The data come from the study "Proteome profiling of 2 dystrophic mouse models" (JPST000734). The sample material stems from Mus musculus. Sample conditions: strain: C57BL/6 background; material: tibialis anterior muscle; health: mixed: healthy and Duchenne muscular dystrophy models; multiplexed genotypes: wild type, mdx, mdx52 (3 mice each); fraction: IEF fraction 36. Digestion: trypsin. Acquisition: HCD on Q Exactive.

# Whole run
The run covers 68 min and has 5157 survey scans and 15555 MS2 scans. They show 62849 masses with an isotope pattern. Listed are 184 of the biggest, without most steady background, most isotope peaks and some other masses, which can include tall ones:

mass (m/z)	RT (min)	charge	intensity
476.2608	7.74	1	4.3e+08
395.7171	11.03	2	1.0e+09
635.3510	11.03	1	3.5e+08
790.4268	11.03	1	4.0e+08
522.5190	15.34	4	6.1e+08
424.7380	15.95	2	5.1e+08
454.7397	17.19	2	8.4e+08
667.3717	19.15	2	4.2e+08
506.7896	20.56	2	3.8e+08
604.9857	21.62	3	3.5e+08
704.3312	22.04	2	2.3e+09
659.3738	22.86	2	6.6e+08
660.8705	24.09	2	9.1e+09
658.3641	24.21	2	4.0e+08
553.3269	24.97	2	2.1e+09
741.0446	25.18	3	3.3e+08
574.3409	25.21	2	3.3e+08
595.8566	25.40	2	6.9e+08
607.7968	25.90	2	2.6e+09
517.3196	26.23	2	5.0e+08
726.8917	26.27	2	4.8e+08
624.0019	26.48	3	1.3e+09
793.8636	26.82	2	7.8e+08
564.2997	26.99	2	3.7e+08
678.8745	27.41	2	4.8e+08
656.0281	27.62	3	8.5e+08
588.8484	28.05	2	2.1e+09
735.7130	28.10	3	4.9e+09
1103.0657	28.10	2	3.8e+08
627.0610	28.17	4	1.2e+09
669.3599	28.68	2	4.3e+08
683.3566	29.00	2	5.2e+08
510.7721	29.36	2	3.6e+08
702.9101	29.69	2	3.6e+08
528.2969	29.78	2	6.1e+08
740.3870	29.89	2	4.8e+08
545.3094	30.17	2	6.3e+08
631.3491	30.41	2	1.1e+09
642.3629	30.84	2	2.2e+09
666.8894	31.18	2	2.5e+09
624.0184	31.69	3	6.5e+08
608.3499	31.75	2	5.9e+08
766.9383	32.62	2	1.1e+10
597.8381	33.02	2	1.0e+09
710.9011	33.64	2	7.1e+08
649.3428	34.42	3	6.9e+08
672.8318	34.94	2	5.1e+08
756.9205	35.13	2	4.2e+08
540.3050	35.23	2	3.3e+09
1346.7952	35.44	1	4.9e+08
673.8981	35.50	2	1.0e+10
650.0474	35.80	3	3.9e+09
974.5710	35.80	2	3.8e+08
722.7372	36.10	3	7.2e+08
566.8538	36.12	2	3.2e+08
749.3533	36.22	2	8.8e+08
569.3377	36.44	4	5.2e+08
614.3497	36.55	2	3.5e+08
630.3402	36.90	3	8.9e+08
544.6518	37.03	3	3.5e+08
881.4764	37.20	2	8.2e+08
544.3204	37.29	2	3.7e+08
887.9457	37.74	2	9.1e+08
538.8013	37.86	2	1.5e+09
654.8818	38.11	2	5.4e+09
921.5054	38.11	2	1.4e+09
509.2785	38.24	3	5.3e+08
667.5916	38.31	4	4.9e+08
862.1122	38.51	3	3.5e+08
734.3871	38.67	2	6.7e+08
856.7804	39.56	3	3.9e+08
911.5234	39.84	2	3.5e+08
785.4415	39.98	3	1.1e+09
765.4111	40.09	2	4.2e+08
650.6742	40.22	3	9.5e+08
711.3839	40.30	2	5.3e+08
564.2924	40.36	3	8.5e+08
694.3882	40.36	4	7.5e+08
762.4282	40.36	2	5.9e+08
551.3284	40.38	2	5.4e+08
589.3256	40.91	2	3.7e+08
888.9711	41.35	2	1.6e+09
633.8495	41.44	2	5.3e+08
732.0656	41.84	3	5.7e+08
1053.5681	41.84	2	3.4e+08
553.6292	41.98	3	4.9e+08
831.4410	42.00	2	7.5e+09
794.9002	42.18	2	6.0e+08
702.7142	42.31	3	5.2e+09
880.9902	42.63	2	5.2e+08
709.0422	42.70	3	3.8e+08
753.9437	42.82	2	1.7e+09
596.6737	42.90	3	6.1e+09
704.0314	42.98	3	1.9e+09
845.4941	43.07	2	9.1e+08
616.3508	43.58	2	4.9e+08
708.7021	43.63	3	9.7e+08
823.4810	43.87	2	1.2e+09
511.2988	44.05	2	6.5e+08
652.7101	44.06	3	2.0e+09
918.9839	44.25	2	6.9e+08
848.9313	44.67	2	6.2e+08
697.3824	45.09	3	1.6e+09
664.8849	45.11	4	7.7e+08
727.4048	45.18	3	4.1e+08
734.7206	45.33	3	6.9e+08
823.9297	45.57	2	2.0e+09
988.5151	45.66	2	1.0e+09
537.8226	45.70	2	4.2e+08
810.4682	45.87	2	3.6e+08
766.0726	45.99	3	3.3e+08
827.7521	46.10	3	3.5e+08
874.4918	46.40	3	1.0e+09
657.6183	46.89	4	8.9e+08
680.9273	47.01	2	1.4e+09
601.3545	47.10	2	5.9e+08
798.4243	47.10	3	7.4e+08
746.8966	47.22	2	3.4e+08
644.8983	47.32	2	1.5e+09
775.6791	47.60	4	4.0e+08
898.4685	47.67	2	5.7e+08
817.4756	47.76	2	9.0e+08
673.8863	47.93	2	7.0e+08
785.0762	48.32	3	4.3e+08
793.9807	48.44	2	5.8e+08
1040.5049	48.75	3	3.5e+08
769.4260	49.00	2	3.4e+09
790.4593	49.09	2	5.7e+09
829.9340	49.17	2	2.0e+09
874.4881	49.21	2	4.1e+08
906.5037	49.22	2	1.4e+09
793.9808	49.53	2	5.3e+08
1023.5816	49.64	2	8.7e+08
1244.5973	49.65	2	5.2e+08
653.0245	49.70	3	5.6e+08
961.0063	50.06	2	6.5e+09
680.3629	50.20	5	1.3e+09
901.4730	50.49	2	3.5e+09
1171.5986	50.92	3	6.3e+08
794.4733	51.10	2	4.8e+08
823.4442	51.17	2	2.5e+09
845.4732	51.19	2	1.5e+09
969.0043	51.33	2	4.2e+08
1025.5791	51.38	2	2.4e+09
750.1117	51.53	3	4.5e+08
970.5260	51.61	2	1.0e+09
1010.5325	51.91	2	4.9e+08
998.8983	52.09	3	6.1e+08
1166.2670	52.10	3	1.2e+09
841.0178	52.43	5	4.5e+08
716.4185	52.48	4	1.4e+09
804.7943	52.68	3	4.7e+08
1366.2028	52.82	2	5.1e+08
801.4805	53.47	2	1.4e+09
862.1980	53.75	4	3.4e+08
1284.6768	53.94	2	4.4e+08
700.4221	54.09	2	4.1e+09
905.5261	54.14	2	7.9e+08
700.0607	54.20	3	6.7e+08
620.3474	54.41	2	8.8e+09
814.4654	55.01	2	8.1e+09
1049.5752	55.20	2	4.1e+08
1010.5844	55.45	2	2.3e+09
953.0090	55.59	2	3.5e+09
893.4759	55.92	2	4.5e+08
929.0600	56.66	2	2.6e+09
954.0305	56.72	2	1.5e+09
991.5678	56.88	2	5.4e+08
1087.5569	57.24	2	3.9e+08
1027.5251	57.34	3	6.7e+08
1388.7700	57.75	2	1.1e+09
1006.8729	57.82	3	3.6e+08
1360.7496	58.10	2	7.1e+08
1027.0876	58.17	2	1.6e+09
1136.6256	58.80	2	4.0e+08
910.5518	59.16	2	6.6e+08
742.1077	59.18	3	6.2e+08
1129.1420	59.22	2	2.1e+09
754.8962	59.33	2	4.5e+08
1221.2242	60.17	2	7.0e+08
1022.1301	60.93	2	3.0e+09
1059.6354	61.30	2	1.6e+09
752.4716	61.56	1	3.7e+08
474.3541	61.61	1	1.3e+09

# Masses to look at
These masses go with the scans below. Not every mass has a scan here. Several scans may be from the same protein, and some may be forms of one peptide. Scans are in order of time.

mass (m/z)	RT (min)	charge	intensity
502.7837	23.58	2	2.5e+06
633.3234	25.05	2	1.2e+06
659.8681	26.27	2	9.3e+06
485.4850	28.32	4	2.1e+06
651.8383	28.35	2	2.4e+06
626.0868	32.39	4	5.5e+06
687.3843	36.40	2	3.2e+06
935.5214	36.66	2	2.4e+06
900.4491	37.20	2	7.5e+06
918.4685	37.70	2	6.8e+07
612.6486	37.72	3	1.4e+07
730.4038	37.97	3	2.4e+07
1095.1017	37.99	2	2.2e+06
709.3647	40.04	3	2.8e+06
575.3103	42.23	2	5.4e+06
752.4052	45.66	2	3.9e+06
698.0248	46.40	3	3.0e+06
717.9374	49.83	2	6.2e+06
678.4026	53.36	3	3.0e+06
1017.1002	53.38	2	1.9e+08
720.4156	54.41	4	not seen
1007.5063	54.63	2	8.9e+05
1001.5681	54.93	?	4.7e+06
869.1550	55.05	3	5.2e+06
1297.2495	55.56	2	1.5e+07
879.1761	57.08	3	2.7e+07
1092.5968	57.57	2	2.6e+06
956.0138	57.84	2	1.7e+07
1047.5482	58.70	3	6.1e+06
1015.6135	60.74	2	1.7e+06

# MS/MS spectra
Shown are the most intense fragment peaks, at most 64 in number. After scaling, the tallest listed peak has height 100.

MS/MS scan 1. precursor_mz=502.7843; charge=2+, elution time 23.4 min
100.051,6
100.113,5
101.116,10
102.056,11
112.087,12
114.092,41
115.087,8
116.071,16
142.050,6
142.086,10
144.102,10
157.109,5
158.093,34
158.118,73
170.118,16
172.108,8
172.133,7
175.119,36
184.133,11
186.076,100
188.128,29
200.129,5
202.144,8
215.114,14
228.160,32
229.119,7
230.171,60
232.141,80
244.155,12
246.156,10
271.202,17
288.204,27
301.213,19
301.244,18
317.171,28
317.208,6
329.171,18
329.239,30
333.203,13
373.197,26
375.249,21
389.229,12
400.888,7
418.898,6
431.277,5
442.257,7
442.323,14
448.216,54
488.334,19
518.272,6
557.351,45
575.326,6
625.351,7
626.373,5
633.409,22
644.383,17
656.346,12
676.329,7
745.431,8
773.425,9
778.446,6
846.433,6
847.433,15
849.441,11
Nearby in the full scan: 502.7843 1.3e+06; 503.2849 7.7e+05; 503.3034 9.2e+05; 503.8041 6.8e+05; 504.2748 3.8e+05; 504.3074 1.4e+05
Matched peaks:
| m/z | ion |
|---|---|
| 102.06 | imm. E |
| 112.09 | imm. R-NH3 |
| 157.11 | y1-H2O |
| 158.09 | y1-NH3 |
| 175.12 | y1 |
| 215.11 | y2-NH3 |
| 230.17 | tag ion |
| 232.14 | y2 |
| 301.24 | a1 |
| 329.24 | b1 |
| 442.32 | b2 |
| 448.22 | y4 |
| 557.35 | b3 |
| 626.37 | b4-H2O |
| 644.38 | b4 |
| 676.33 | y6 |
| 745.43 | a5 |
| 773.43 | b5 |
Best candidate: [TMT6plex]-VLDSEGR [very high, 99%]

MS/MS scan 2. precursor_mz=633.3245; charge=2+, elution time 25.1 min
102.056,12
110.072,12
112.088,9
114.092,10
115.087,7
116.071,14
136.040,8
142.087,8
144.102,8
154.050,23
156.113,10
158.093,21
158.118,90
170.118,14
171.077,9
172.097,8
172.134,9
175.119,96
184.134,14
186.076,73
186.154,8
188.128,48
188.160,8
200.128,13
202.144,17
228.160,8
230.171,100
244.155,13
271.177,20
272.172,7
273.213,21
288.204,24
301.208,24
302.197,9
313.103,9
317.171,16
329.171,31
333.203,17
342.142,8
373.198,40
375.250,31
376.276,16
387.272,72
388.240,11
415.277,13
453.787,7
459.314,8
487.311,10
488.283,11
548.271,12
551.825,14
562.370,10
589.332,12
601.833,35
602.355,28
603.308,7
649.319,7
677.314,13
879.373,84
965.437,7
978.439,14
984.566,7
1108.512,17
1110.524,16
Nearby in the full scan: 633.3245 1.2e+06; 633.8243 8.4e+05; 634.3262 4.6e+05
Matched peaks:
| m/z | ion |
|---|---|
| 102.06 | imm. E |
| 112.09 | imm. R-NH3 |
| 158.09 | y1-NH3 |
| 175.12 | y1 |
| 230.17 | tag ion |
| 271.18 | y2-NH3 |
| 273.21 | a1 |
| 288.20 | y2 |
| 301.21 | b1 |
| 387.27 | y3 |
| 388.24 | b2 |
| 548.27 | b3 |
| 589.33 | y5 |
| 649.32 | a4 |
| 677.31 | b4 |
| 879.37 | b6 |
| 965.44 | y8 |
| 978.44 | b7 |
Best candidate: [TMT6plex]-ASC[Carbamidomethyl]ESDVLR [very high, 99%]

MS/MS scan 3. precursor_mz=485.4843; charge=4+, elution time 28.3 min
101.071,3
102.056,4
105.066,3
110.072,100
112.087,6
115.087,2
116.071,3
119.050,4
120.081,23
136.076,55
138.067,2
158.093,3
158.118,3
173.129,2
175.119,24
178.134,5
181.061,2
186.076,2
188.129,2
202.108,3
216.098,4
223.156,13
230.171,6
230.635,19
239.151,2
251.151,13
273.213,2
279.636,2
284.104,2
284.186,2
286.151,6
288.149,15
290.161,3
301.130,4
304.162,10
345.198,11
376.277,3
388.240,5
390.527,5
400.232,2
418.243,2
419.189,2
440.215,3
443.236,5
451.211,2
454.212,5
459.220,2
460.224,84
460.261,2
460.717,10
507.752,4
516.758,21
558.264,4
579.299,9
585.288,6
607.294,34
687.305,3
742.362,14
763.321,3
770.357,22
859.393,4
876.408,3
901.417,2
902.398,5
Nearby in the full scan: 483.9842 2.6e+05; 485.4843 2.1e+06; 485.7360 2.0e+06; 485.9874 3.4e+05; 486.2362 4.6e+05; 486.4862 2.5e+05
Matched peaks:
| m/z | ion |
|---|---|
| 101.07 | imm. Q |
| 102.06 | imm. E |
| 110.07 | imm. H |
| 112.09 | imm. R-NH3 |
| 120.08 | imm. F |
| 136.08 | imm. Y |
| 158.09 | y1-NH3 |
| 175.12 | y1 |
| 216.10 | SQ internal |
| 223.16 | HL-CO internal |
| 230.17 | tag ion |
| 230.64 | y3++ |
| 251.15 | HL internal |
| 279.64 | y4-NH3++ |
| 286.15 | y2-H2O |
| 288.15 | y4++ |
| 301.13 | YH internal |
| 304.16 | y2 |
| 345.20 | b1 |
| 390.53 | y9+++ |
| 443.24 | y3-NH3 |
| 451.21 | y7-H2O++ |
| 454.21 | b5++ |
| 460.22 | b2 |
| 460.26 | y3 |
| 507.75 | y8-H2O++ |
| 516.76 | y8++ |
| 558.26 | y4-NH3 |
| 579.30 | a3 |
| 585.29 | y9++ |
| 607.29 | b3 |
| 687.31 | y5-NH3 |
| 742.36 | a4 |
| 770.36 | b4 |
| 901.42 | y7-H2O |
| 902.40 | y7-NH3 |
Best candidate: [TMT6plex]-DDFYHLSQEDRER [very high, 99%]

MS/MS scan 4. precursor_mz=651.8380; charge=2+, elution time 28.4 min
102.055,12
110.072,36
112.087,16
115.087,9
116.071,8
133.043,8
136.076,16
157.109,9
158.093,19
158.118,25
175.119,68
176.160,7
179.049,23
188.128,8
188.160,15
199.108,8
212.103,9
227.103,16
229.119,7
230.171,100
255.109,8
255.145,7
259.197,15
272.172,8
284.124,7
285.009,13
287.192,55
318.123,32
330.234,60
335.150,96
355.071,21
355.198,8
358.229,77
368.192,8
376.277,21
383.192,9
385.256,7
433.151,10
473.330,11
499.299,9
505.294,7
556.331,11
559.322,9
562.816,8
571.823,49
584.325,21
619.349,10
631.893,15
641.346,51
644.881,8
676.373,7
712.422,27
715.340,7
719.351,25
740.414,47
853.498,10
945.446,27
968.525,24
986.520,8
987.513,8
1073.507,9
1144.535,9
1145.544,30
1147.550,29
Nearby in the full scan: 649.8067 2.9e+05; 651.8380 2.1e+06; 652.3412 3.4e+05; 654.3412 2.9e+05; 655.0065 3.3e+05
Matched peaks:
| m/z | ion |
|---|---|
| 102.06 | imm. E |
| 112.09 | imm. R-NH3 |
| 133.04 | imm. C(cam) |
| 179.05 | y1 |
| 199.11 | PE-CO internal |
| 227.10 | PE internal |
| 229.12 | ID internal |
| 230.17 | tag ion |
| 259.20 | a1 |
| 284.12 | PEG internal |
| 287.19 | b1 |
| 318.12 | y2-NH3 |
| 330.23 | a2 |
| 335.15 | y2 |
| 358.23 | b2 |
| 383.19 | PEGV internal |
| 433.15 | y3-NH3 |
| 556.33 | a4 |
| 562.82 | b9++ |
| 584.33 | b4 |
| 641.35 | b5 |
| 712.42 | a6 |
| 719.35 | y6 |
| 740.41 | b6 |
| 853.50 | b7 |
| 945.45 | y8 |
| 968.53 | b8 |
Best candidate: [TMT6plex]-GAPEGVIDRC[Carbamidomethyl] [very high, 99%]

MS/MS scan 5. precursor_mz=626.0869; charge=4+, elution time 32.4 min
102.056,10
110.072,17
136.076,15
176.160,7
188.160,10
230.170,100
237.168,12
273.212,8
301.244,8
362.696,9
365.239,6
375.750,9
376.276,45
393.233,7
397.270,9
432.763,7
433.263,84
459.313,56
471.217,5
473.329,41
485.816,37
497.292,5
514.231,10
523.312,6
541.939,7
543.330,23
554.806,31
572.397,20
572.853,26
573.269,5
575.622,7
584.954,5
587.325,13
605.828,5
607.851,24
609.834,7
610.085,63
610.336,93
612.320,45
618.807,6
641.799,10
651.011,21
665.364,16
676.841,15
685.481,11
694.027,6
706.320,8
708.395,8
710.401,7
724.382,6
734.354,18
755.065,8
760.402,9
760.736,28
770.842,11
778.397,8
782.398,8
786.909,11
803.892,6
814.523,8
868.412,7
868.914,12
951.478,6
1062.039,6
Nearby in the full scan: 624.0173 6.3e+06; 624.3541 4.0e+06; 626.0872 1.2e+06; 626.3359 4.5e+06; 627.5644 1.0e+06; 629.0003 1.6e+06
Matched peaks:
| m/z | ion |
|---|---|
| 102.06 | imm. E |
| 136.08 | imm. Y |
| 230.17 | tag ion |
| 365.24 | a1 |
| 375.75 | b2++ |
| 376.28 | y1 |
| 393.23 | b1 |
| 433.26 | b3++ |
| 459.31 | y2-CH4SO |
| 497.29 | b4++ |
| 523.31 | y2 |
| 541.94 | b9+++ |
| 554.81 | b5++ |
| 572.40 | y3-CH4SO |
| 584.95 | b10+++ |
| 610.09 | precursor-CH4SO++++ |
| 610.34 | precursor-CH4SO++++ iso1 |
| 612.32 | b6++ |
| 676.84 | b7++ |
| 685.48 | y4-CH4SO |
| 734.35 | b8++ |
| 803.89 | b9-NH3++ |
| 814.52 | y5-CH4SO |
| 868.41 | b10-NH3++ |
| 868.91 | b10-NH3++ iso1 |
Best candidate: [TMT6plex]-YK[TMT6plex]DQDDEDRELIM[Oxidation]K[TMT6plex] [very high, 99%]

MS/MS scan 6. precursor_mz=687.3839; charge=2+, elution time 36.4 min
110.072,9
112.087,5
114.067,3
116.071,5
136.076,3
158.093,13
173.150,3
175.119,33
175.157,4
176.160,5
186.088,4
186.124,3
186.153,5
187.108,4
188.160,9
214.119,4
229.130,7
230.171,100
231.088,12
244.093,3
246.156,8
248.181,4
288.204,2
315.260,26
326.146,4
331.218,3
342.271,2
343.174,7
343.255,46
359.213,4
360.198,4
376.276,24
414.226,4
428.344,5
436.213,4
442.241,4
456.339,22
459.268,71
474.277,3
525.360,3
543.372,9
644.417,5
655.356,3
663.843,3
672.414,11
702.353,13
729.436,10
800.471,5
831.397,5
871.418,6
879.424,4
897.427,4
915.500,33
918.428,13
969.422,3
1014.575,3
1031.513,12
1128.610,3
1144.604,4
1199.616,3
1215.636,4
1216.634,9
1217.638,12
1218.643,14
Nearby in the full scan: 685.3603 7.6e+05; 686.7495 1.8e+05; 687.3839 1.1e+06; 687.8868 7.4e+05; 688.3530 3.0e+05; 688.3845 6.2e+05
Matched peaks:
| m/z | ion |
|---|---|
| 112.09 | imm. R-NH3 |
| 158.09 | y1-NH3 |
| 175.12 | y1 |
| 186.09 | NA internal |
| 186.12 | VN-CO internal |
| 214.12 | VN internal |
| 229.13 | y2-NH3 |
| 230.17 | tag ion |
| 244.09 | GAD internal |
| 246.16 | y2 |
| 315.26 | a1 |
| 343.17 | y3-NH3 |
| 343.26 | b1 |
| 360.20 | y3 |
| 428.34 | a2 |
| 442.24 | y4-NH3 |
| 456.34 | b2 |
| 459.27 | y4 |
| 525.36 | b3-H2O |
| 543.37 | b3 |
| 644.42 | a4 |
| 672.41 | b4 |
| 702.35 | y7 |
| 729.44 | b5 |
| 800.47 | b6 |
| 831.40 | y8 |
| 915.50 | b7 |
| 918.43 | y9 |
| 1014.58 | b8 |
| 1031.51 | y10 |
| 1128.61 | b9 |
Best candidate: [TMT6plex]-LLSEGADVNAR [very high, 99%]

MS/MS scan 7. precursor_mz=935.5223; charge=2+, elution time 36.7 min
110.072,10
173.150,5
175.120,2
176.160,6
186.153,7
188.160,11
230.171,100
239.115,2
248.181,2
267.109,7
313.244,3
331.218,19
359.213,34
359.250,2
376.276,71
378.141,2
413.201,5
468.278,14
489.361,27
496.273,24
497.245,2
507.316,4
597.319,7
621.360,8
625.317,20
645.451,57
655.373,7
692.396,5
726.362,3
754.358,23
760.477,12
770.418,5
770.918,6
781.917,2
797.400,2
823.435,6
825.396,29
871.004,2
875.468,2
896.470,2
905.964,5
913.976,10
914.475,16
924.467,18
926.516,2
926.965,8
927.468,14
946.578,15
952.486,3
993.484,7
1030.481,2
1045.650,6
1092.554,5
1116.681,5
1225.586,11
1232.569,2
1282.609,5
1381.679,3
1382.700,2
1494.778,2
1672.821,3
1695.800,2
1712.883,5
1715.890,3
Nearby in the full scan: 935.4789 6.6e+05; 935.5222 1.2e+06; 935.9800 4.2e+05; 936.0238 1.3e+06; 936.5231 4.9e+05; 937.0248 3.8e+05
Matched peaks:
| m/z | ion |
|---|---|
| 110.07 | imm. H |
| 230.17 | tag ion |
| 239.12 | HE-CO internal |
| 267.11 | HE internal |
| 331.22 | a1 |
| 359.21 | b1 |
| 359.25 | y1-NH3 |
| 376.28 | y1 |
| 468.28 | a2 |
| 489.36 | y2 |
| 496.27 | b2 |
| 497.25 | b7-H2O++ |
| 597.32 | a3 |
| 625.32 | b3 |
| 645.45 | y4 |
| 726.36 | a4 |
| 754.36 | b4 |
| 760.48 | y5 |
| 797.40 | a5 |
| 825.40 | b5 |
| 896.47 | a6 |
| 924.47 | b6 |
| 926.52 | precursor-H2O++ |
| 946.58 | y7 |
| 993.48 | b7-H2O |
| 1045.65 | y8 |
| 1092.55 | b8-H2O |
| 1116.68 | y9 |
| 1225.59 | b9 |
| 1282.61 | b10 |
| 1381.68 | b11 |
| 1494.78 | b12 |
Best candidate: [TMT6plex]-EHEEAVSVDGVLK[TMT6plex] [very high, 99%]

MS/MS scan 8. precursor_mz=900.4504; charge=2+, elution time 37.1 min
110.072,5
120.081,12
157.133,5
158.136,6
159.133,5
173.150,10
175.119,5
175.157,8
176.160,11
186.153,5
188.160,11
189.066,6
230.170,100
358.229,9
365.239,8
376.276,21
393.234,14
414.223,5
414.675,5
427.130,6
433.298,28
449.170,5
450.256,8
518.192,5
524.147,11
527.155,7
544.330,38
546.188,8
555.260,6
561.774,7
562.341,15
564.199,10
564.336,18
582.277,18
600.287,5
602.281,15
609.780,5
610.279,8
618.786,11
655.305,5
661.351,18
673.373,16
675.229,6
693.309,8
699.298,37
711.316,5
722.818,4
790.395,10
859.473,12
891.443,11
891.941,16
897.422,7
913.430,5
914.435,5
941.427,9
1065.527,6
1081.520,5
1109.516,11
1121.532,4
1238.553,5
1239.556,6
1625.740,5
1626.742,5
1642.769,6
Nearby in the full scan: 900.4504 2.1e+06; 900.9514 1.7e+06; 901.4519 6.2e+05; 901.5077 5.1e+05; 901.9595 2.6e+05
Matched peaks: no ion series assigned
Best candidate: no peptide assigned

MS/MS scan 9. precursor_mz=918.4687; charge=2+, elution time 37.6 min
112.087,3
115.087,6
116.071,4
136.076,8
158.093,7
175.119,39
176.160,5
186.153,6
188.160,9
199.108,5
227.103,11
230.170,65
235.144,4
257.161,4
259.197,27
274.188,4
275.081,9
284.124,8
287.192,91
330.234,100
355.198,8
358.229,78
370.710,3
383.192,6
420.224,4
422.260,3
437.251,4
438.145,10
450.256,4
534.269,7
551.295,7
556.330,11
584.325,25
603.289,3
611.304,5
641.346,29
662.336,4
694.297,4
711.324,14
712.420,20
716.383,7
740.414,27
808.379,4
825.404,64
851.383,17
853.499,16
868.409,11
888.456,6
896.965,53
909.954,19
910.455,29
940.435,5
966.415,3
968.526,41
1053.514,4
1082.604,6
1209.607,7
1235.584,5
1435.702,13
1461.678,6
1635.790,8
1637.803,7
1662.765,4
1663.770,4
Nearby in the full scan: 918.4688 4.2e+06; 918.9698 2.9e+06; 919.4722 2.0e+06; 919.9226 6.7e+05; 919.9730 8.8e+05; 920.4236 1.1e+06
Against scan 4, the neutral mass is about 533.26 Da heavier. Shared peaks include scan 4's b1, b2, b4, b5, b6, b7 and b8. Shifted by that mass: that scan's y2 to 868.41 (y6 here).
Matched peaks:
| m/z | ion |
|---|---|
| 112.09 | imm. R-NH3 |
| 136.08 | imm. Y |
| 158.09 | y1-NH3 |
| 175.12 | y1 |
| 199.11 | PE-CO internal |
| 227.10 | PE internal |
| 230.17 | tag ion |
| 257.16 | y2-NH3 |
| 259.20 | a1 |
| 274.19 | y2 |
| 284.12 | PEG internal |
| 287.19 | b1 |
| 330.23 | a2 |
| 358.23 | b2 |
| 383.19 | PEGV internal |
| 420.22 | y3-NH3 |
| 437.25 | y3 |
| 534.27 | y4-H2O |
| 556.33 | a4 |
| 584.33 | b4 |
| 611.30 | PEGVID internal |
| 641.35 | b5 |
| 712.42 | a6 |
| 740.41 | b6 |
| 851.38 | y6-NH3 |
| 853.50 | b7 |
| 868.41 | y6 |
| 909.95 | precursor-NH3++ |
| 910.46 | precursor-NH3++ iso1 |
| 966.42 | y7-NH3 |
| 968.53 | b8 |
| 1235.58 | y10-NH3 |
| 1461.68 | y12-NH3 |
Best candidate: [TMT6plex]-GAPEGVIDRC[Carbamidomethyl]N[Deamidated]YVR [high, 90%]

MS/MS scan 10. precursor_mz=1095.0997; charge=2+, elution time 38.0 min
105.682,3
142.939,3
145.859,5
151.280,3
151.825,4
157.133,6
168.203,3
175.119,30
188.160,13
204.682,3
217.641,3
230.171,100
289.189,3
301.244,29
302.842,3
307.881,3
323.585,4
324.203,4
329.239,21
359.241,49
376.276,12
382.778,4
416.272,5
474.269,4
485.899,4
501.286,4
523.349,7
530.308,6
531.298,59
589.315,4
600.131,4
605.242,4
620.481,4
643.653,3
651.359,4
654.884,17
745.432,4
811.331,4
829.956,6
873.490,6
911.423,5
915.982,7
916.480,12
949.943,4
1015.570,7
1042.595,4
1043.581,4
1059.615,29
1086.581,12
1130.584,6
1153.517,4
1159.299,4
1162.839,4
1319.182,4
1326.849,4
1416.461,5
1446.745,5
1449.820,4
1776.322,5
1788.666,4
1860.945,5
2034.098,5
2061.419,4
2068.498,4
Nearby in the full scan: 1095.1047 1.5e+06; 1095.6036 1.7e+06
Matched peaks:
| m/z | ion |
|---|---|
| 175.12 | y1 |
| 230.17 | tag ion |
| 301.24 | a1 |
| 329.24 | b1 |
| 359.24 | y3 |
| 416.27 | b2 |
| 474.27 | y4 |
| 531.30 | b3 |
| 745.43 | b5 |
| 829.96 | y13++ |
| 873.49 | b6 |
| 915.98 | b13++ |
| 916.48 | b13++ iso1 |
| 1015.57 | b8 |
| 1042.60 | y7-NH3 |
| 1059.62 | y7 |
| 1086.58 | precursor-NH3++ |
| 1130.58 | b9 |
| 1860.95 | y15 |
Best candidate: [TMT6plex]-VSDLTQAAN[Deamidated]K[TMT6plex]NNDALR [very high, 99%]

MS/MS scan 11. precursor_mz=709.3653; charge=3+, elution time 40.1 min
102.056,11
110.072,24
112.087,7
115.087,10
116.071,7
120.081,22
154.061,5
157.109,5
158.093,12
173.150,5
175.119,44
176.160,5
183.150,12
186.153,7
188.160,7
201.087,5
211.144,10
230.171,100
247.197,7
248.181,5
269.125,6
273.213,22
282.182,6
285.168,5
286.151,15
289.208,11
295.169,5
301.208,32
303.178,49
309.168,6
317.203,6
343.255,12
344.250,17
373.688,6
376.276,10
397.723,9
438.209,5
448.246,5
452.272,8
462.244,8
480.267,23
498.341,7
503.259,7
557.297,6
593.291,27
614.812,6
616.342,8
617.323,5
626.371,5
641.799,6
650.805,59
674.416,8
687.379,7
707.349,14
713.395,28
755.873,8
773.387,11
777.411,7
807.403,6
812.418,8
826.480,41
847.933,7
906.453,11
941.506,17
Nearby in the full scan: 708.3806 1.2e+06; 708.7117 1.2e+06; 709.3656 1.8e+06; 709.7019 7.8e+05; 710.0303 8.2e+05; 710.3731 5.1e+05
Matched peaks: no ion series assigned
Best candidate: no reliable match

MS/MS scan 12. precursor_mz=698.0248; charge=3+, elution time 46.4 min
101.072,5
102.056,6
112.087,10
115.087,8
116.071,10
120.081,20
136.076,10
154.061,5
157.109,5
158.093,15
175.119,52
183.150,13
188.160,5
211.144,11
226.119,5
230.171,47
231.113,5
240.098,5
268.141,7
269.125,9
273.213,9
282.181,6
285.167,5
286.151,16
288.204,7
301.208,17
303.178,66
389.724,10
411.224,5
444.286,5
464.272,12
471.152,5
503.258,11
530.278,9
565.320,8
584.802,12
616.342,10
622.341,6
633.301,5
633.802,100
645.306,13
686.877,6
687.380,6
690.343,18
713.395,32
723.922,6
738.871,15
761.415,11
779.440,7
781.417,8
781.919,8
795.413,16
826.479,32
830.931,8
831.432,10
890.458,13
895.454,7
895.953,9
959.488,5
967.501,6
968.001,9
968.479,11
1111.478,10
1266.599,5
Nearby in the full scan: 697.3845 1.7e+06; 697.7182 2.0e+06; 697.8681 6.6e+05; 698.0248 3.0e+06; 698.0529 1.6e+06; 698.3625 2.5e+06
Matched peaks:
| m/z | ion |
|---|---|
| 101.07 | imm. Q |
| 102.06 | imm. E |
| 112.09 | imm. R-NH3 |
| 120.08 | imm. F |
| 136.08 | imm. Y |
| 157.11 | y1-H2O |
| 158.09 | y1-NH3 |
| 175.12 | y1 |
| 183.15 | LP-CO internal |
| 211.14 | LP internal |
| 230.17 | tag ion |
| 273.21 | a1 |
| 282.18 | PLA internal |
| 285.17 | y2-H2O |
| 286.15 | y2-NH3 |
| 301.21 | b1 |
| 303.18 | y2 |
| 389.72 | b5++ |
| 411.22 | PLAE internal |
| 464.27 | b2 |
| 503.26 | y4 |
| 565.32 | b3 |
| 616.34 | y5 |
| 622.34 | b4 |
| 633.80 | b9++ |
| 690.34 | b10++ |
| 713.40 | y6 |
| 738.87 | b11++ |
| 761.42 | b5-NH3 |
| 795.41 | b12++ |
| 826.48 | y7 |
| 830.93 | b13++ |
| 831.43 | b13++ iso1 |
| 890.46 | b6-NH3 |
| 895.45 | b14++ |
| 895.95 | b14++ iso1 |
| 959.49 | b15++ |
| 1266.60 | b9 |
Best candidate: [TMT6plex]-AYTGREFD[Dehydrated]DLPLAEQR [low, 45%] or [TMT6plex]-AYTGREFDD[Dehydrated]LPLAEQR [low, 45%] or none of these [very low, 10%]
The site of the modification is ambiguous.

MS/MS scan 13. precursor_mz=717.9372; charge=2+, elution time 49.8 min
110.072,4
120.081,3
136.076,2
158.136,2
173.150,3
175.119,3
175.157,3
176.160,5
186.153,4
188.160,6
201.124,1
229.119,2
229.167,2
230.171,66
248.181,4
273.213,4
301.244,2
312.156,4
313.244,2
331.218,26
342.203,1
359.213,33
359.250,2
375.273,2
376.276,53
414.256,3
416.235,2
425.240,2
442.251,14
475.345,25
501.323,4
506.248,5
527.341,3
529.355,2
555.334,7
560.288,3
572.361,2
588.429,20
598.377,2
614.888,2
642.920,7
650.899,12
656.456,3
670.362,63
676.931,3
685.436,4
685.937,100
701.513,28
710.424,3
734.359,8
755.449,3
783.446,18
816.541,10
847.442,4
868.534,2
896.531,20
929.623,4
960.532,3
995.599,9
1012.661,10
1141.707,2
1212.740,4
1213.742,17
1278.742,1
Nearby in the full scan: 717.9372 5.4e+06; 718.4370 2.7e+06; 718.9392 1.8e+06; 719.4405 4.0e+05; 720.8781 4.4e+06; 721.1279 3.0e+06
Matched peaks:
| m/z | ion |
|---|---|
| 230.17 | tag ion |
| 331.22 | a1 |
| 342.20 | LDI internal |
| 359.21 | b1 |
| 359.25 | y1-NH3 |
| 376.28 | y1 |
| 442.25 | b2-CH4SO |
| 475.35 | y2 |
| 506.25 | b2 |
| 555.33 | b3-CH4SO |
| 588.43 | y3 |
| 670.36 | b4-CH4SO |
| 685.94 | precursor-CH4SO++ |
| 701.51 | y4 |
| 734.36 | b4 |
| 783.45 | b5-CH4SO |
| 816.54 | y5 |
| 847.44 | b5 |
| 896.53 | b6-CH4SO |
| 929.62 | y6 |
| 960.53 | b6 |
| 995.60 | b7-CH4SO |
| 1012.66 | y7-CH4SO |
Best candidate: [TMT6plex]-EM[Oxidation]LDILVK[TMT6plex] [very high, 99%]

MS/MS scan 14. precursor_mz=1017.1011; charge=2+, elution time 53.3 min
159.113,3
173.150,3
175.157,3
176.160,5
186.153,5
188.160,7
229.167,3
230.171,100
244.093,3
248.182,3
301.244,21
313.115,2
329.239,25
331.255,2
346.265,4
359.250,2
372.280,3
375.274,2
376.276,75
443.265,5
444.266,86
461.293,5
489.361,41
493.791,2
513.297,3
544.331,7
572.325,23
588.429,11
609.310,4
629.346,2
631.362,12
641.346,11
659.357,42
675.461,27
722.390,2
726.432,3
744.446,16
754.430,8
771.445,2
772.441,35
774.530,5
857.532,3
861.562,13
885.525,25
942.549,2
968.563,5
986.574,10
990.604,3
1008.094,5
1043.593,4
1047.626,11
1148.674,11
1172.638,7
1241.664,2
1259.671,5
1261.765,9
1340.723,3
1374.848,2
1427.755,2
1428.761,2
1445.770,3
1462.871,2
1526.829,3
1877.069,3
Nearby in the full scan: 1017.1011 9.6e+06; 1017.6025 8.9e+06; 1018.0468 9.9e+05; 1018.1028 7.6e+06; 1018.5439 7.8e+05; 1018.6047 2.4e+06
Matched peaks:
| m/z | ion |
|---|---|
| 230.17 | tag ion |
| 244.09 | DQ internal |
| 301.24 | a1 |
| 329.24 | b1 |
| 359.25 | y1-NH3 |
| 376.28 | y1 |
| 444.27 | b2 |
| 489.36 | y2 |
| 544.33 | a3 |
| 572.33 | b3 |
| 588.43 | y3 |
| 631.36 | a4 |
| 641.35 | b4-H2O |
| 659.36 | b4 |
| 675.46 | y4 |
| 744.45 | a5 |
| 754.43 | b5-H2O |
| 772.44 | b5 |
| 774.53 | y5 |
| 857.53 | a6 |
| 861.56 | y6 |
| 885.53 | b6 |
| 968.56 | b7-H2O |
| 986.57 | b7 |
| 990.60 | y7 |
| 1008.09 | precursor-H2O++ |
| 1043.59 | b8 |
| 1047.63 | y8 |
| 1148.67 | y9 |
| 1172.64 | b9 |
| 1241.66 | b10-H2O |
| 1259.67 | b10 |
| 1261.77 | y10 |
| 1340.72 | b11-H2O |
| 1374.85 | y11 |
| 1427.76 | b12-H2O |
| 1428.76 | b12-H2O iso1 |
| 1445.77 | b12 |
| 1526.83 | b13-H2O |
Best candidate: [TMT6plex]-VDQSILTGESVSVIK[TMT6plex] [very high, 99%]

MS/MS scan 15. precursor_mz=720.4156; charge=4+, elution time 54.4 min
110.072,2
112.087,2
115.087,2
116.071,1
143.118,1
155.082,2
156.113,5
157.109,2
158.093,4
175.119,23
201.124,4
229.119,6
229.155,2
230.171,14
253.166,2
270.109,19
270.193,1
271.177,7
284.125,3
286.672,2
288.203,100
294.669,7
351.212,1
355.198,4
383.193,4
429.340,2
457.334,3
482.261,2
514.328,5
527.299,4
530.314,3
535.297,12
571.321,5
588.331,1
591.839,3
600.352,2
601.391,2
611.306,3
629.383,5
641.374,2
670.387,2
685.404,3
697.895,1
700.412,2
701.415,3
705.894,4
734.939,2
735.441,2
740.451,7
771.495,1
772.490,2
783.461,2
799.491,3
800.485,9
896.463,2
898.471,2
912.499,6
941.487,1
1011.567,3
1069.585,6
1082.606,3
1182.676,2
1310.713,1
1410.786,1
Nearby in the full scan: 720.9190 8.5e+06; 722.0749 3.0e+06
Matched peaks: no ion series assigned
Best candidate: no peptide assigned

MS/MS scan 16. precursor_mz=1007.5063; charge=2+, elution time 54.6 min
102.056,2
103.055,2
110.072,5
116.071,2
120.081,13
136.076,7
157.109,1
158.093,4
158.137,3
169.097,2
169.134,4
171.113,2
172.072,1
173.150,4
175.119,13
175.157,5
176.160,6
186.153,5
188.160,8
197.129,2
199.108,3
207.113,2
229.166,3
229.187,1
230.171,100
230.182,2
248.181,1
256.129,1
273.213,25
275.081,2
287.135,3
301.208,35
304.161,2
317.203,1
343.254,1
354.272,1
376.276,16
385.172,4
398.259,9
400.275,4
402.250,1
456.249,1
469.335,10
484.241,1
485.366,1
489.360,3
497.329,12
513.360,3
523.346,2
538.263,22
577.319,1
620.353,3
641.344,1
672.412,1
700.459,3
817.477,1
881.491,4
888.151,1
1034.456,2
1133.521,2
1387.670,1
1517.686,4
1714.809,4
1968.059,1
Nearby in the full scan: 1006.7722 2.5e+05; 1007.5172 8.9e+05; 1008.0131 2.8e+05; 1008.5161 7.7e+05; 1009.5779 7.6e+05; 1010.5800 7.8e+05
Matched peaks: no ion series assigned
Best candidate: unassigned

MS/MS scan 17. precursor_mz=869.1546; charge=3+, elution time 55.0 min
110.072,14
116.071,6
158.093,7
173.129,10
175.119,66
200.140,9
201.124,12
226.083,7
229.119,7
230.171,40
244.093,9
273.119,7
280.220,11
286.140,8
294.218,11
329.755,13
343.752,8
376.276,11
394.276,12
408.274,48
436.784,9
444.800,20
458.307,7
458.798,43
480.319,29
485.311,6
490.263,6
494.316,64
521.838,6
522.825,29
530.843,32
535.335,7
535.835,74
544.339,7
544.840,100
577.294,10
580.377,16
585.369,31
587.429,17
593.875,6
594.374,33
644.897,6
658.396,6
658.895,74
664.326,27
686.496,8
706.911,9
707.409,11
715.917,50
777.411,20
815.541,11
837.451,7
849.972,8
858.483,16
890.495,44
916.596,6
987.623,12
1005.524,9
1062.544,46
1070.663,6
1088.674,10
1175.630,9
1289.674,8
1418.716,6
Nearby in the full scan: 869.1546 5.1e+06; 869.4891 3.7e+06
Matched peaks:
| m/z | ion |
|---|---|
| 158.09 | y1-NH3 |
| 173.13 | TV-CO internal |
| 175.12 | y1 |
| 201.12 | TV internal |
| 226.08 | EN-H2O internal |
| 229.12 | VE internal |
| 230.17 | tag ion |
| 244.09 | EN internal |
| 273.12 | y2-NH3 |
| 286.14 | IGD internal |
| 294.22 | b1++ |
| 343.75 | b2++ |
| 408.27 | b3++ |
| 458.80 | b4++ |
| 485.31 | b5-H2O++ |
| 490.26 | y4 |
| 494.32 | b5++ |
| 535.84 | b6-H2O++ |
| 544.84 | b6++ |
| 577.29 | y5 |
| 585.37 | b7-H2O++ |
| 587.43 | b1 |
| 594.37 | b7++ |
| 658.90 | b8++ |
| 664.33 | y6 |
| 686.50 | b2 |
| 706.91 | b9-H2O++ |
| 707.41 | b9-NH3++ |
| 715.92 | b9++ |
| 777.41 | y7 |
| 815.54 | b3 |
| 849.97 | b12-NH3++ |
| 858.48 | b12++ |
| 890.50 | y8 |
| 916.60 | b4 |
| 987.62 | b5 |
| 1005.52 | y9 |
| 1062.54 | y10 |
| 1070.66 | b6-H2O |
| 1088.67 | b6 |
| 1175.63 | y11 |
| 1289.67 | y12 |
| 1418.72 | y13 |
Best candidate: [TMT6plex]-K[TMT6plex]VETATVENIGDLLSSSIDR [very high, 99%]

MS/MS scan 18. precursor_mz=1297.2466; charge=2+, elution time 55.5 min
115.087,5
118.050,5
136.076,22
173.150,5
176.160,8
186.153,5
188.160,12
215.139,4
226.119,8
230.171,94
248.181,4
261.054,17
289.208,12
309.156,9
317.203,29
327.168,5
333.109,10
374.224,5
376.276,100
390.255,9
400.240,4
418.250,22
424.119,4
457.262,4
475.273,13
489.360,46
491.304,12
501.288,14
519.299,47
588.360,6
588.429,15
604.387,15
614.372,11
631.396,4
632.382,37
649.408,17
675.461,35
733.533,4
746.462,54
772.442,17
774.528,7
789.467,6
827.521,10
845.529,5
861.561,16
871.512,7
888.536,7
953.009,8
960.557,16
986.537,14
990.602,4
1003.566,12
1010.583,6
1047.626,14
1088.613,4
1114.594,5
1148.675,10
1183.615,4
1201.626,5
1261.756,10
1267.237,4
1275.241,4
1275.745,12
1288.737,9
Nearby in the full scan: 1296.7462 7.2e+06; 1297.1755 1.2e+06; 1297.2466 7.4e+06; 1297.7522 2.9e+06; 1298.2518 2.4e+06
Matched peaks:
| m/z | ion |
|---|---|
| 215.14 | TL internal |
| 230.17 | tag ion |
| 289.21 | a1 |
| 317.20 | b1 |
| 376.28 | y1 |
| 390.26 | a2 |
| 400.24 | b2-H2O |
| 418.25 | b2 |
| 489.36 | y2 |
| 491.30 | a3 |
| 501.29 | b3-H2O |
| 519.30 | b3 |
| 588.43 | y3 |
| 604.39 | a4 |
| 614.37 | b4-H2O |
| 632.38 | b4 |
| 675.46 | y4 |
| 774.53 | y5 |
| 861.56 | y6 |
| 990.60 | y7 |
| 1047.63 | y8 |
| 1114.59 | b8-NH3 |
| 1148.68 | y9 |
| 1201.63 | b9-NH3 |
| 1261.76 | y10 |
Best candidate: [TMT6plex]-STTLRVDQ[Deamidated]SILTGESVSVIK[TMT6plex] as its M+1 isotope [high, 90%]

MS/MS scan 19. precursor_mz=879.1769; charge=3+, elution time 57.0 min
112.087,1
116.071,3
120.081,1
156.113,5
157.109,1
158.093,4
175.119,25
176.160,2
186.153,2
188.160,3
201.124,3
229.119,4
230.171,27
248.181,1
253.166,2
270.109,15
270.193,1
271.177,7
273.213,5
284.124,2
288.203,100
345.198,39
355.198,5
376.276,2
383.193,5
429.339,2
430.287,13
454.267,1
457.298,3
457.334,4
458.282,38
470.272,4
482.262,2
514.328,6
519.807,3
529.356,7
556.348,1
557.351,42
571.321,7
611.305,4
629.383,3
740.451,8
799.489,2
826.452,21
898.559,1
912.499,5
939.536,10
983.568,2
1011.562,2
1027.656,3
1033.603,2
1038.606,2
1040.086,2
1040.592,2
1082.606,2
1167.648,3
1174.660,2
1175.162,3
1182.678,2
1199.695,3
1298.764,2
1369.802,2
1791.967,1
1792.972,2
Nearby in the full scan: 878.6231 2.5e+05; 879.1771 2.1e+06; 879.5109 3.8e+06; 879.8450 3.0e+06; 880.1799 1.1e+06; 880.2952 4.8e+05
Matched peaks:
| m/z | ion |
|---|---|
| 112.09 | imm. R-NH3 |
| 157.11 | y1-H2O |
| 158.09 | y1-NH3 |
| 175.12 | y1 |
| 201.12 | DI-CO internal |
| 229.12 | DI internal |
| 230.17 | tag ion |
| 270.11 | PGD internal |
| 270.19 | y2-H2O |
| 271.18 | y2-NH3 |
| 284.12 | PAD internal |
| 288.20 | y2 |
| 345.20 | b1 |
| 383.19 | PGDI internal |
| 429.34 | K[TMT6plex]V-CO internal |
| 430.29 | a2 |
| 457.33 | K[TMT6plex]V internal |
| 458.28 | b2 |
| 482.26 | PGDIV internal |
| 514.33 | y7++ |
| 529.36 | a3 |
| 557.35 | b3 |
| 571.32 | y5 |
| 611.31 | PGDIVE internal |
| 629.38 | VGDK[TMT6plex] internal |
| 826.45 | b6 |
| 939.54 | b7 |
| 983.57 | b15++ |
| 1027.66 | y7 |
| 1038.61 | b8 |
| 1040.09 | y18++ |
| 1040.59 | y18++ iso1 |
| 1167.65 | b9 |
| 1174.66 | b19++ |
| 1175.16 | b19++ iso1 |
| 1182.68 | y9-NH3 |
| 1199.70 | y9 |
| 1298.76 | y10 |
| 1369.80 | y11 |
Best candidate: [TMT6plex]-DIVPGDIVEVAVGDK[TMT6plex]VPADIR [moderate, 75%] or [TMT6plex]-DIVPGDIVEVAVGDK[TMT6plex]VPADLR [very low, 25%]
Leucine and isoleucine cannot be told apart here.

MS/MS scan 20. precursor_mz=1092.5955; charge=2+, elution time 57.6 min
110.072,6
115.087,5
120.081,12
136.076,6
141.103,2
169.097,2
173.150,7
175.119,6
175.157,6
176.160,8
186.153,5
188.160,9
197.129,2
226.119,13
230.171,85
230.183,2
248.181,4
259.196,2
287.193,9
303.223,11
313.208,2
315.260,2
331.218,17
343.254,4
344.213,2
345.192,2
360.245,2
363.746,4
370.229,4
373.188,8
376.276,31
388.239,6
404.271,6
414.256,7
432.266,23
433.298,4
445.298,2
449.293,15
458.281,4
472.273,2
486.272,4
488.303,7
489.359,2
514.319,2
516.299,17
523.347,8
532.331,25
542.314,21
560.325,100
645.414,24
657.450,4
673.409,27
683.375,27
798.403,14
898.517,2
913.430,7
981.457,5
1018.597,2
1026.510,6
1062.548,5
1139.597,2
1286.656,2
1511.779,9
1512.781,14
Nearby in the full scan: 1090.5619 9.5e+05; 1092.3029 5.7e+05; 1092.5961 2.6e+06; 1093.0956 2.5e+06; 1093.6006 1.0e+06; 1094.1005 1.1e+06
Matched peaks:
| m/z | ion |
|---|---|
| 120.08 | imm. F |
| 226.12 | PQ internal |
| 230.17 | tag ion |
| 303.22 | a1 |
| 331.22 | b1 |
| 373.19 | PQF internal |
| 376.28 | y1 |
| 404.27 | a2 |
| 414.26 | b2-H2O |
| 432.27 | b2 |
| 486.27 | IPQF internal |
| 523.35 | y2 |
| 532.33 | a3 |
| 542.31 | b3-H2O |
| 560.33 | b3 |
| 645.41 | a4 |
| 673.41 | b4 |
| 683.38 | y3 |
| 798.40 | y4 |
| 898.52 | b6 |
| 913.43 | y5 |
| 1026.51 | y6 |
| 1139.60 | y7 |
| 1286.66 | y8 |
| 1511.78 | y10 |
| 1512.78 | y10 iso1 |
Best candidate: [TMT6plex]-TTQIPQFLLDDC[Carbamidomethyl]FK[TMT6plex] [very high, 99%]

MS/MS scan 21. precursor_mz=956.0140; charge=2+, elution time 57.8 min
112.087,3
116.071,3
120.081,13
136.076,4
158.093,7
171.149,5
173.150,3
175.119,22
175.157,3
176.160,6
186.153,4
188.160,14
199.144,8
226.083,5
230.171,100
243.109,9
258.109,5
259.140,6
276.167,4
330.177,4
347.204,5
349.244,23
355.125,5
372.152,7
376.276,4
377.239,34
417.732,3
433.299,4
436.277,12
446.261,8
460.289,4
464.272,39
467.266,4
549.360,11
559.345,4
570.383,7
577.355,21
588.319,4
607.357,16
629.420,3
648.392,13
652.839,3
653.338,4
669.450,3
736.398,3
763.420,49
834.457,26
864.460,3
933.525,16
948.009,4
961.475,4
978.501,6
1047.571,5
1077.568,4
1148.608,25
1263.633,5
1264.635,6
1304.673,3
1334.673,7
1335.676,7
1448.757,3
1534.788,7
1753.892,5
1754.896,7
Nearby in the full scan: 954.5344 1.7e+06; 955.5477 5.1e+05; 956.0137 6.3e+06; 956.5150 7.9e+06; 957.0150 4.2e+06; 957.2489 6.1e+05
Matched peaks:
| m/z | ion |
|---|---|
| 112.09 | imm. R-NH3 |
| 120.08 | imm. F |
| 158.09 | y1-NH3 |
| 175.12 | y1 |
| 230.17 | tag ion |
| 243.11 | NQ internal |
| 258.11 | QE internal |
| 259.14 | y2-NH3 |
| 276.17 | y2 |
| 330.18 | y3-NH3 |
| 347.20 | y3 |
| 349.24 | a1 |
| 372.15 | NQE internal |
| 377.24 | b1 |
| 436.28 | a2 |
| 446.26 | b2-H2O |
| 460.29 | y4 |
| 464.27 | b2 |
| 549.36 | a3 |
| 559.35 | b3-H2O |
| 577.36 | b3 |
| 607.36 | y5 |
| 648.39 | b4 |
| 736.40 | y6 |
| 763.42 | b5 |
| 834.46 | b6 |
| 864.46 | y7 |
| 933.53 | b7 |
| 961.48 | y8-NH3 |
| 978.50 | y8 |
| 1047.57 | b8 |
| 1077.57 | y9 |
| 1148.61 | y10 |
| 1263.63 | y11 |
| 1264.64 | y11 iso1 |
| 1304.67 | b10 |
| 1334.67 | y12 |
| 1335.68 | y12 iso1 |
| 1534.79 | y14 |
Best candidate: [TMT6plex]-FSLADAVNQEFLATR [very high, 99%]

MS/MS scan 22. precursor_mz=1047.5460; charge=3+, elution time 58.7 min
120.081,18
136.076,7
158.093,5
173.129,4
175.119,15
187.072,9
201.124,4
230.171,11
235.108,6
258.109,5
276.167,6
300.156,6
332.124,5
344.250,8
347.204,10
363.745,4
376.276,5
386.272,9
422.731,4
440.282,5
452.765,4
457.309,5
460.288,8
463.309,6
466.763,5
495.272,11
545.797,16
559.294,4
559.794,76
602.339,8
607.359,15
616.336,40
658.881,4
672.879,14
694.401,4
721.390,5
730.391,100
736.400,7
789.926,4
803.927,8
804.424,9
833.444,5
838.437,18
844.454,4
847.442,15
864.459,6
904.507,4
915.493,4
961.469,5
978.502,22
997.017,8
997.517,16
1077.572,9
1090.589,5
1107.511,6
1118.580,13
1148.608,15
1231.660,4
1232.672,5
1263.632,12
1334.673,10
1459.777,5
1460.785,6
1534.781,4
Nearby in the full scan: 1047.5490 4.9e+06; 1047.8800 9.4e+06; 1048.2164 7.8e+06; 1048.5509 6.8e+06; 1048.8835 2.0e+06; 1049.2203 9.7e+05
Against scan 21, the neutral mass is about 1229.60 Da heavier. The peaks in common include scan 21's y6, y7, y8, y9, y10, y11, y12 and y14.
Matched peaks:
| m/z | ion |
|---|---|
| 120.08 | imm. F |
| 136.08 | imm. Y |
| 158.09 | y1-NH3 |
| 173.13 | SL-CO internal |
| 175.12 | y1 |
| 187.07 | GE internal |
| 201.12 | SL internal |
| 230.17 | tag ion |
| 235.11 | FS internal |
| 258.11 | QE internal |
| 276.17 | y2 |
| 300.16 | GEL internal |
| 347.20 | y3 |
| 386.27 | b1 |
| 422.73 | b6-NH3++ |
| 440.28 | b2-NH3 |
| 457.31 | b2 |
| 460.29 | y4 |
| 466.76 | b7++ |
| 495.27 | b8++ |
| 559.79 | b9++ |
| 607.36 | y5 |
| 616.34 | b10++ |
| 672.88 | b11++ |
| 721.39 | b12-H2O++ |
| 730.39 | b12++ |
| 736.40 | y6 |
| 803.93 | b13++ |
| 804.42 | b13++ iso1 |
| 838.44 | b14-H2O++ |
| 844.45 | b6-NH3 |
| 847.44 | b14++ |
| 864.46 | y7 |
| 915.49 | b7-NH3 |
| 961.47 | y8-NH3 |
| 978.50 | y8 |
| 997.02 | b17++ |
| 997.52 | b17++ iso1 |
| 1077.57 | y9 |
| 1090.59 | a9 |
| 1118.58 | b9 |
| 1148.61 | y10 |
| 1231.66 | b10 |
| 1232.67 | b10 iso1 |
| 1263.63 | y11 |
| 1334.67 | y12 |
| 1459.78 | b12 |
| 1460.79 | b12 iso1 |
| 1534.78 | y14 |
Best candidate: [TMT6plex]-RAPSYGAGELLDFSLADAVNQEFLATR [very high, 99%]

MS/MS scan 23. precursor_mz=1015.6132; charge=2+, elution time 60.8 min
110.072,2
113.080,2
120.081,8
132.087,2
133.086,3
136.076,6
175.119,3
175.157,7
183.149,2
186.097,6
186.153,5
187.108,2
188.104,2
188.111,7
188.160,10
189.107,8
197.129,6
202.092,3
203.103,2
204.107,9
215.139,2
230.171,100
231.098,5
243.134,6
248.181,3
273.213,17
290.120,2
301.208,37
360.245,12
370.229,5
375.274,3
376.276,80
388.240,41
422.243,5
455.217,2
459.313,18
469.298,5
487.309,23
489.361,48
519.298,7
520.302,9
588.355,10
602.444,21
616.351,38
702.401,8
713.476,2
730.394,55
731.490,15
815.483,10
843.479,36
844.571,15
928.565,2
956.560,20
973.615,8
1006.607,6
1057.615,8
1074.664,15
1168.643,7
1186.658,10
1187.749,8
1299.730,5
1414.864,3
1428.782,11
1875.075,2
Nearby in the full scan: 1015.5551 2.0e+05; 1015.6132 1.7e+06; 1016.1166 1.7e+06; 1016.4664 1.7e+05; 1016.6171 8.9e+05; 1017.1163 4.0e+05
Matched peaks:
| m/z | ion |
|---|---|
| 187.11 | SV internal |
| 197.13 | LT-H2O internal |
| 203.10 | TE-CO internal |
| 215.14 | LT internal |
| 230.17 | tag ion |
| 231.10 | TE internal |
| 243.13 | EI internal |
| 273.21 | a1 |
| 301.21 | b1 |
| 360.25 | a2 |
| 370.23 | b2-H2O |
| 376.28 | y1 |
| 388.24 | b2 |
| 459.31 | a3 |
| 469.30 | b3-H2O |
| 487.31 | b3 |
| 489.36 | y2 |
| 588.36 | a4 |
| 602.44 | y3 |
| 616.35 | b4 |
| 702.40 | a5 |
| 713.48 | y4-H2O |
| 730.39 | b5 |
| 731.49 | y4 |
| 815.48 | a6 |
| 843.48 | b6 |
| 844.57 | y5 |
| 928.57 | a7 |
| 956.56 | b7 |
| 973.62 | y6 |
| 1006.61 | precursor-H2O++ |
| 1057.62 | b8 |
| 1074.66 | y7 |
| 1168.64 | b9-H2O |
| 1186.66 | b9 |
| 1187.75 | y8 |
| 1299.73 | b10 |
| 1414.86 | y10 |
| 1428.78 | b11 |
Best candidate: [TMT6plex]-ASVENLLTEIEILK[TMT6plex] [very high, 99%]

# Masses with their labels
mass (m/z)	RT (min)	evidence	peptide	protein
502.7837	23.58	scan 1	[TMT6plex]-VLDSEGR	Emilin1 (or a close relative)
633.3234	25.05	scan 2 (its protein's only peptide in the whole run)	[TMT6plex]-ASC[Carbamidomethyl]ESDVLR	Igf1r (rests on one peptide)
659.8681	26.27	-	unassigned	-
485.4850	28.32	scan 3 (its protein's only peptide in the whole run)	[TMT6plex]-DDFYHLSQEDRER	Vezt (rests on one peptide)
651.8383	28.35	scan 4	[TMT6plex]-GAPEGVIDRC[Carbamidomethyl]	Atp2a1 (or a close relative)
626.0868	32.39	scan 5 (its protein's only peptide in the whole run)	[TMT6plex]-YK[TMT6plex]DQDDEDRELIM[Oxidation]K[TMT6plex]	Nemf (rests on one peptide)
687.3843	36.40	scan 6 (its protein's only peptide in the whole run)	[TMT6plex]-LLSEGADVNAR	Clpb (rests on one peptide)
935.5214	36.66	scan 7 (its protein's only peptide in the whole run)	[TMT6plex]-EHEEAVSVDGVLK[TMT6plex]	Mtap (rests on one peptide)
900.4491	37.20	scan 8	unassigned	-
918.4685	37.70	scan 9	[TMT6plex]-GAPEGVIDRC[Carbamidomethyl]N[Deamidated]YVR	Atp2a1
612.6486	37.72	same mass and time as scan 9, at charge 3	[TMT6plex]-GAPEGVIDRC[Carbamidomethyl]N[Deamidated]YVR	Atp2a1
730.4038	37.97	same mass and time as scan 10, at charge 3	[TMT6plex]-VSDLTQAAN[Deamidated]K[TMT6plex]NNDALR	Des
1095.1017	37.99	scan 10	[TMT6plex]-VSDLTQAAN[Deamidated]K[TMT6plex]NNDALR	Des
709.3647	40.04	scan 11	unassigned	-
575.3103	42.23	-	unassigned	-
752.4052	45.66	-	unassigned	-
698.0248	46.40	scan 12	[TMT6plex]-AYTGREFD[Dehydrated]DLPLAEQR (site uncertain)	Atp2a1
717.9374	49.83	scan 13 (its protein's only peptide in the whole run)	[TMT6plex]-EM[Oxidation]LDILVK[TMT6plex]	Arhgap10 (rests on one peptide)
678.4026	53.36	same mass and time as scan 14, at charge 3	[TMT6plex]-VDQSILTGESVSVIK[TMT6plex]	Atp2a1 (or a close relative)
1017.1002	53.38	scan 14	[TMT6plex]-VDQSILTGESVSVIK[TMT6plex]	Atp2a1 (or a close relative)
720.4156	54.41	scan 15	unassigned	-
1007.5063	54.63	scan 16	unassigned	-
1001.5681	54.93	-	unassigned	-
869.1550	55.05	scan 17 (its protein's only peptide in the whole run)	[TMT6plex]-K[TMT6plex]VETATVENIGDLLSSSIDR	Ikbip (rests on one peptide)
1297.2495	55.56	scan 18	[TMT6plex]-STTLRVDQ[Deamidated]SILTGESVSVIK[TMT6plex] as its M+1 isotope	Atp2a1 (or a close relative)
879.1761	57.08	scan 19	[TMT6plex]-DIVPGDIVEVAVGDK[TMT6plex]VPADIR (I or L uncertain)	Atp2a1 (or a close relative)
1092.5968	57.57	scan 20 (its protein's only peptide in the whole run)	[TMT6plex]-TTQIPQFLLDDC[Carbamidomethyl]FK[TMT6plex]	Ythdc2 (rests on one peptide)
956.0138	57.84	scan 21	[TMT6plex]-FSLADAVNQEFLATR	Des
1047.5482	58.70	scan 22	[TMT6plex]-RAPSYGAGELLDFSLADAVNQEFLATR	Des
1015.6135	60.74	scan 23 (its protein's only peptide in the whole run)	[TMT6plex]-ASVENLLTEIEILK[TMT6plex]	Ulk3 (rests on one peptide)

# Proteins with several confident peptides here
- Scans 4, 9, 12, 14, 18 and 19: 6 peptides of Sarcoplasmic/endoplasmic reticulum calcium ATPase 1 (Atp2a1, Q8R429). These scans cover residues 144-164, 170-189, 516-529 and 652-667 of its 994 residues. 4 of the peptides could also come from a close relative.
- Scans 10, 21 and 22: 3 peptides of Desmin (Des, P31001). These scans cover residues 78-104 and 299-314 of its 469 residues.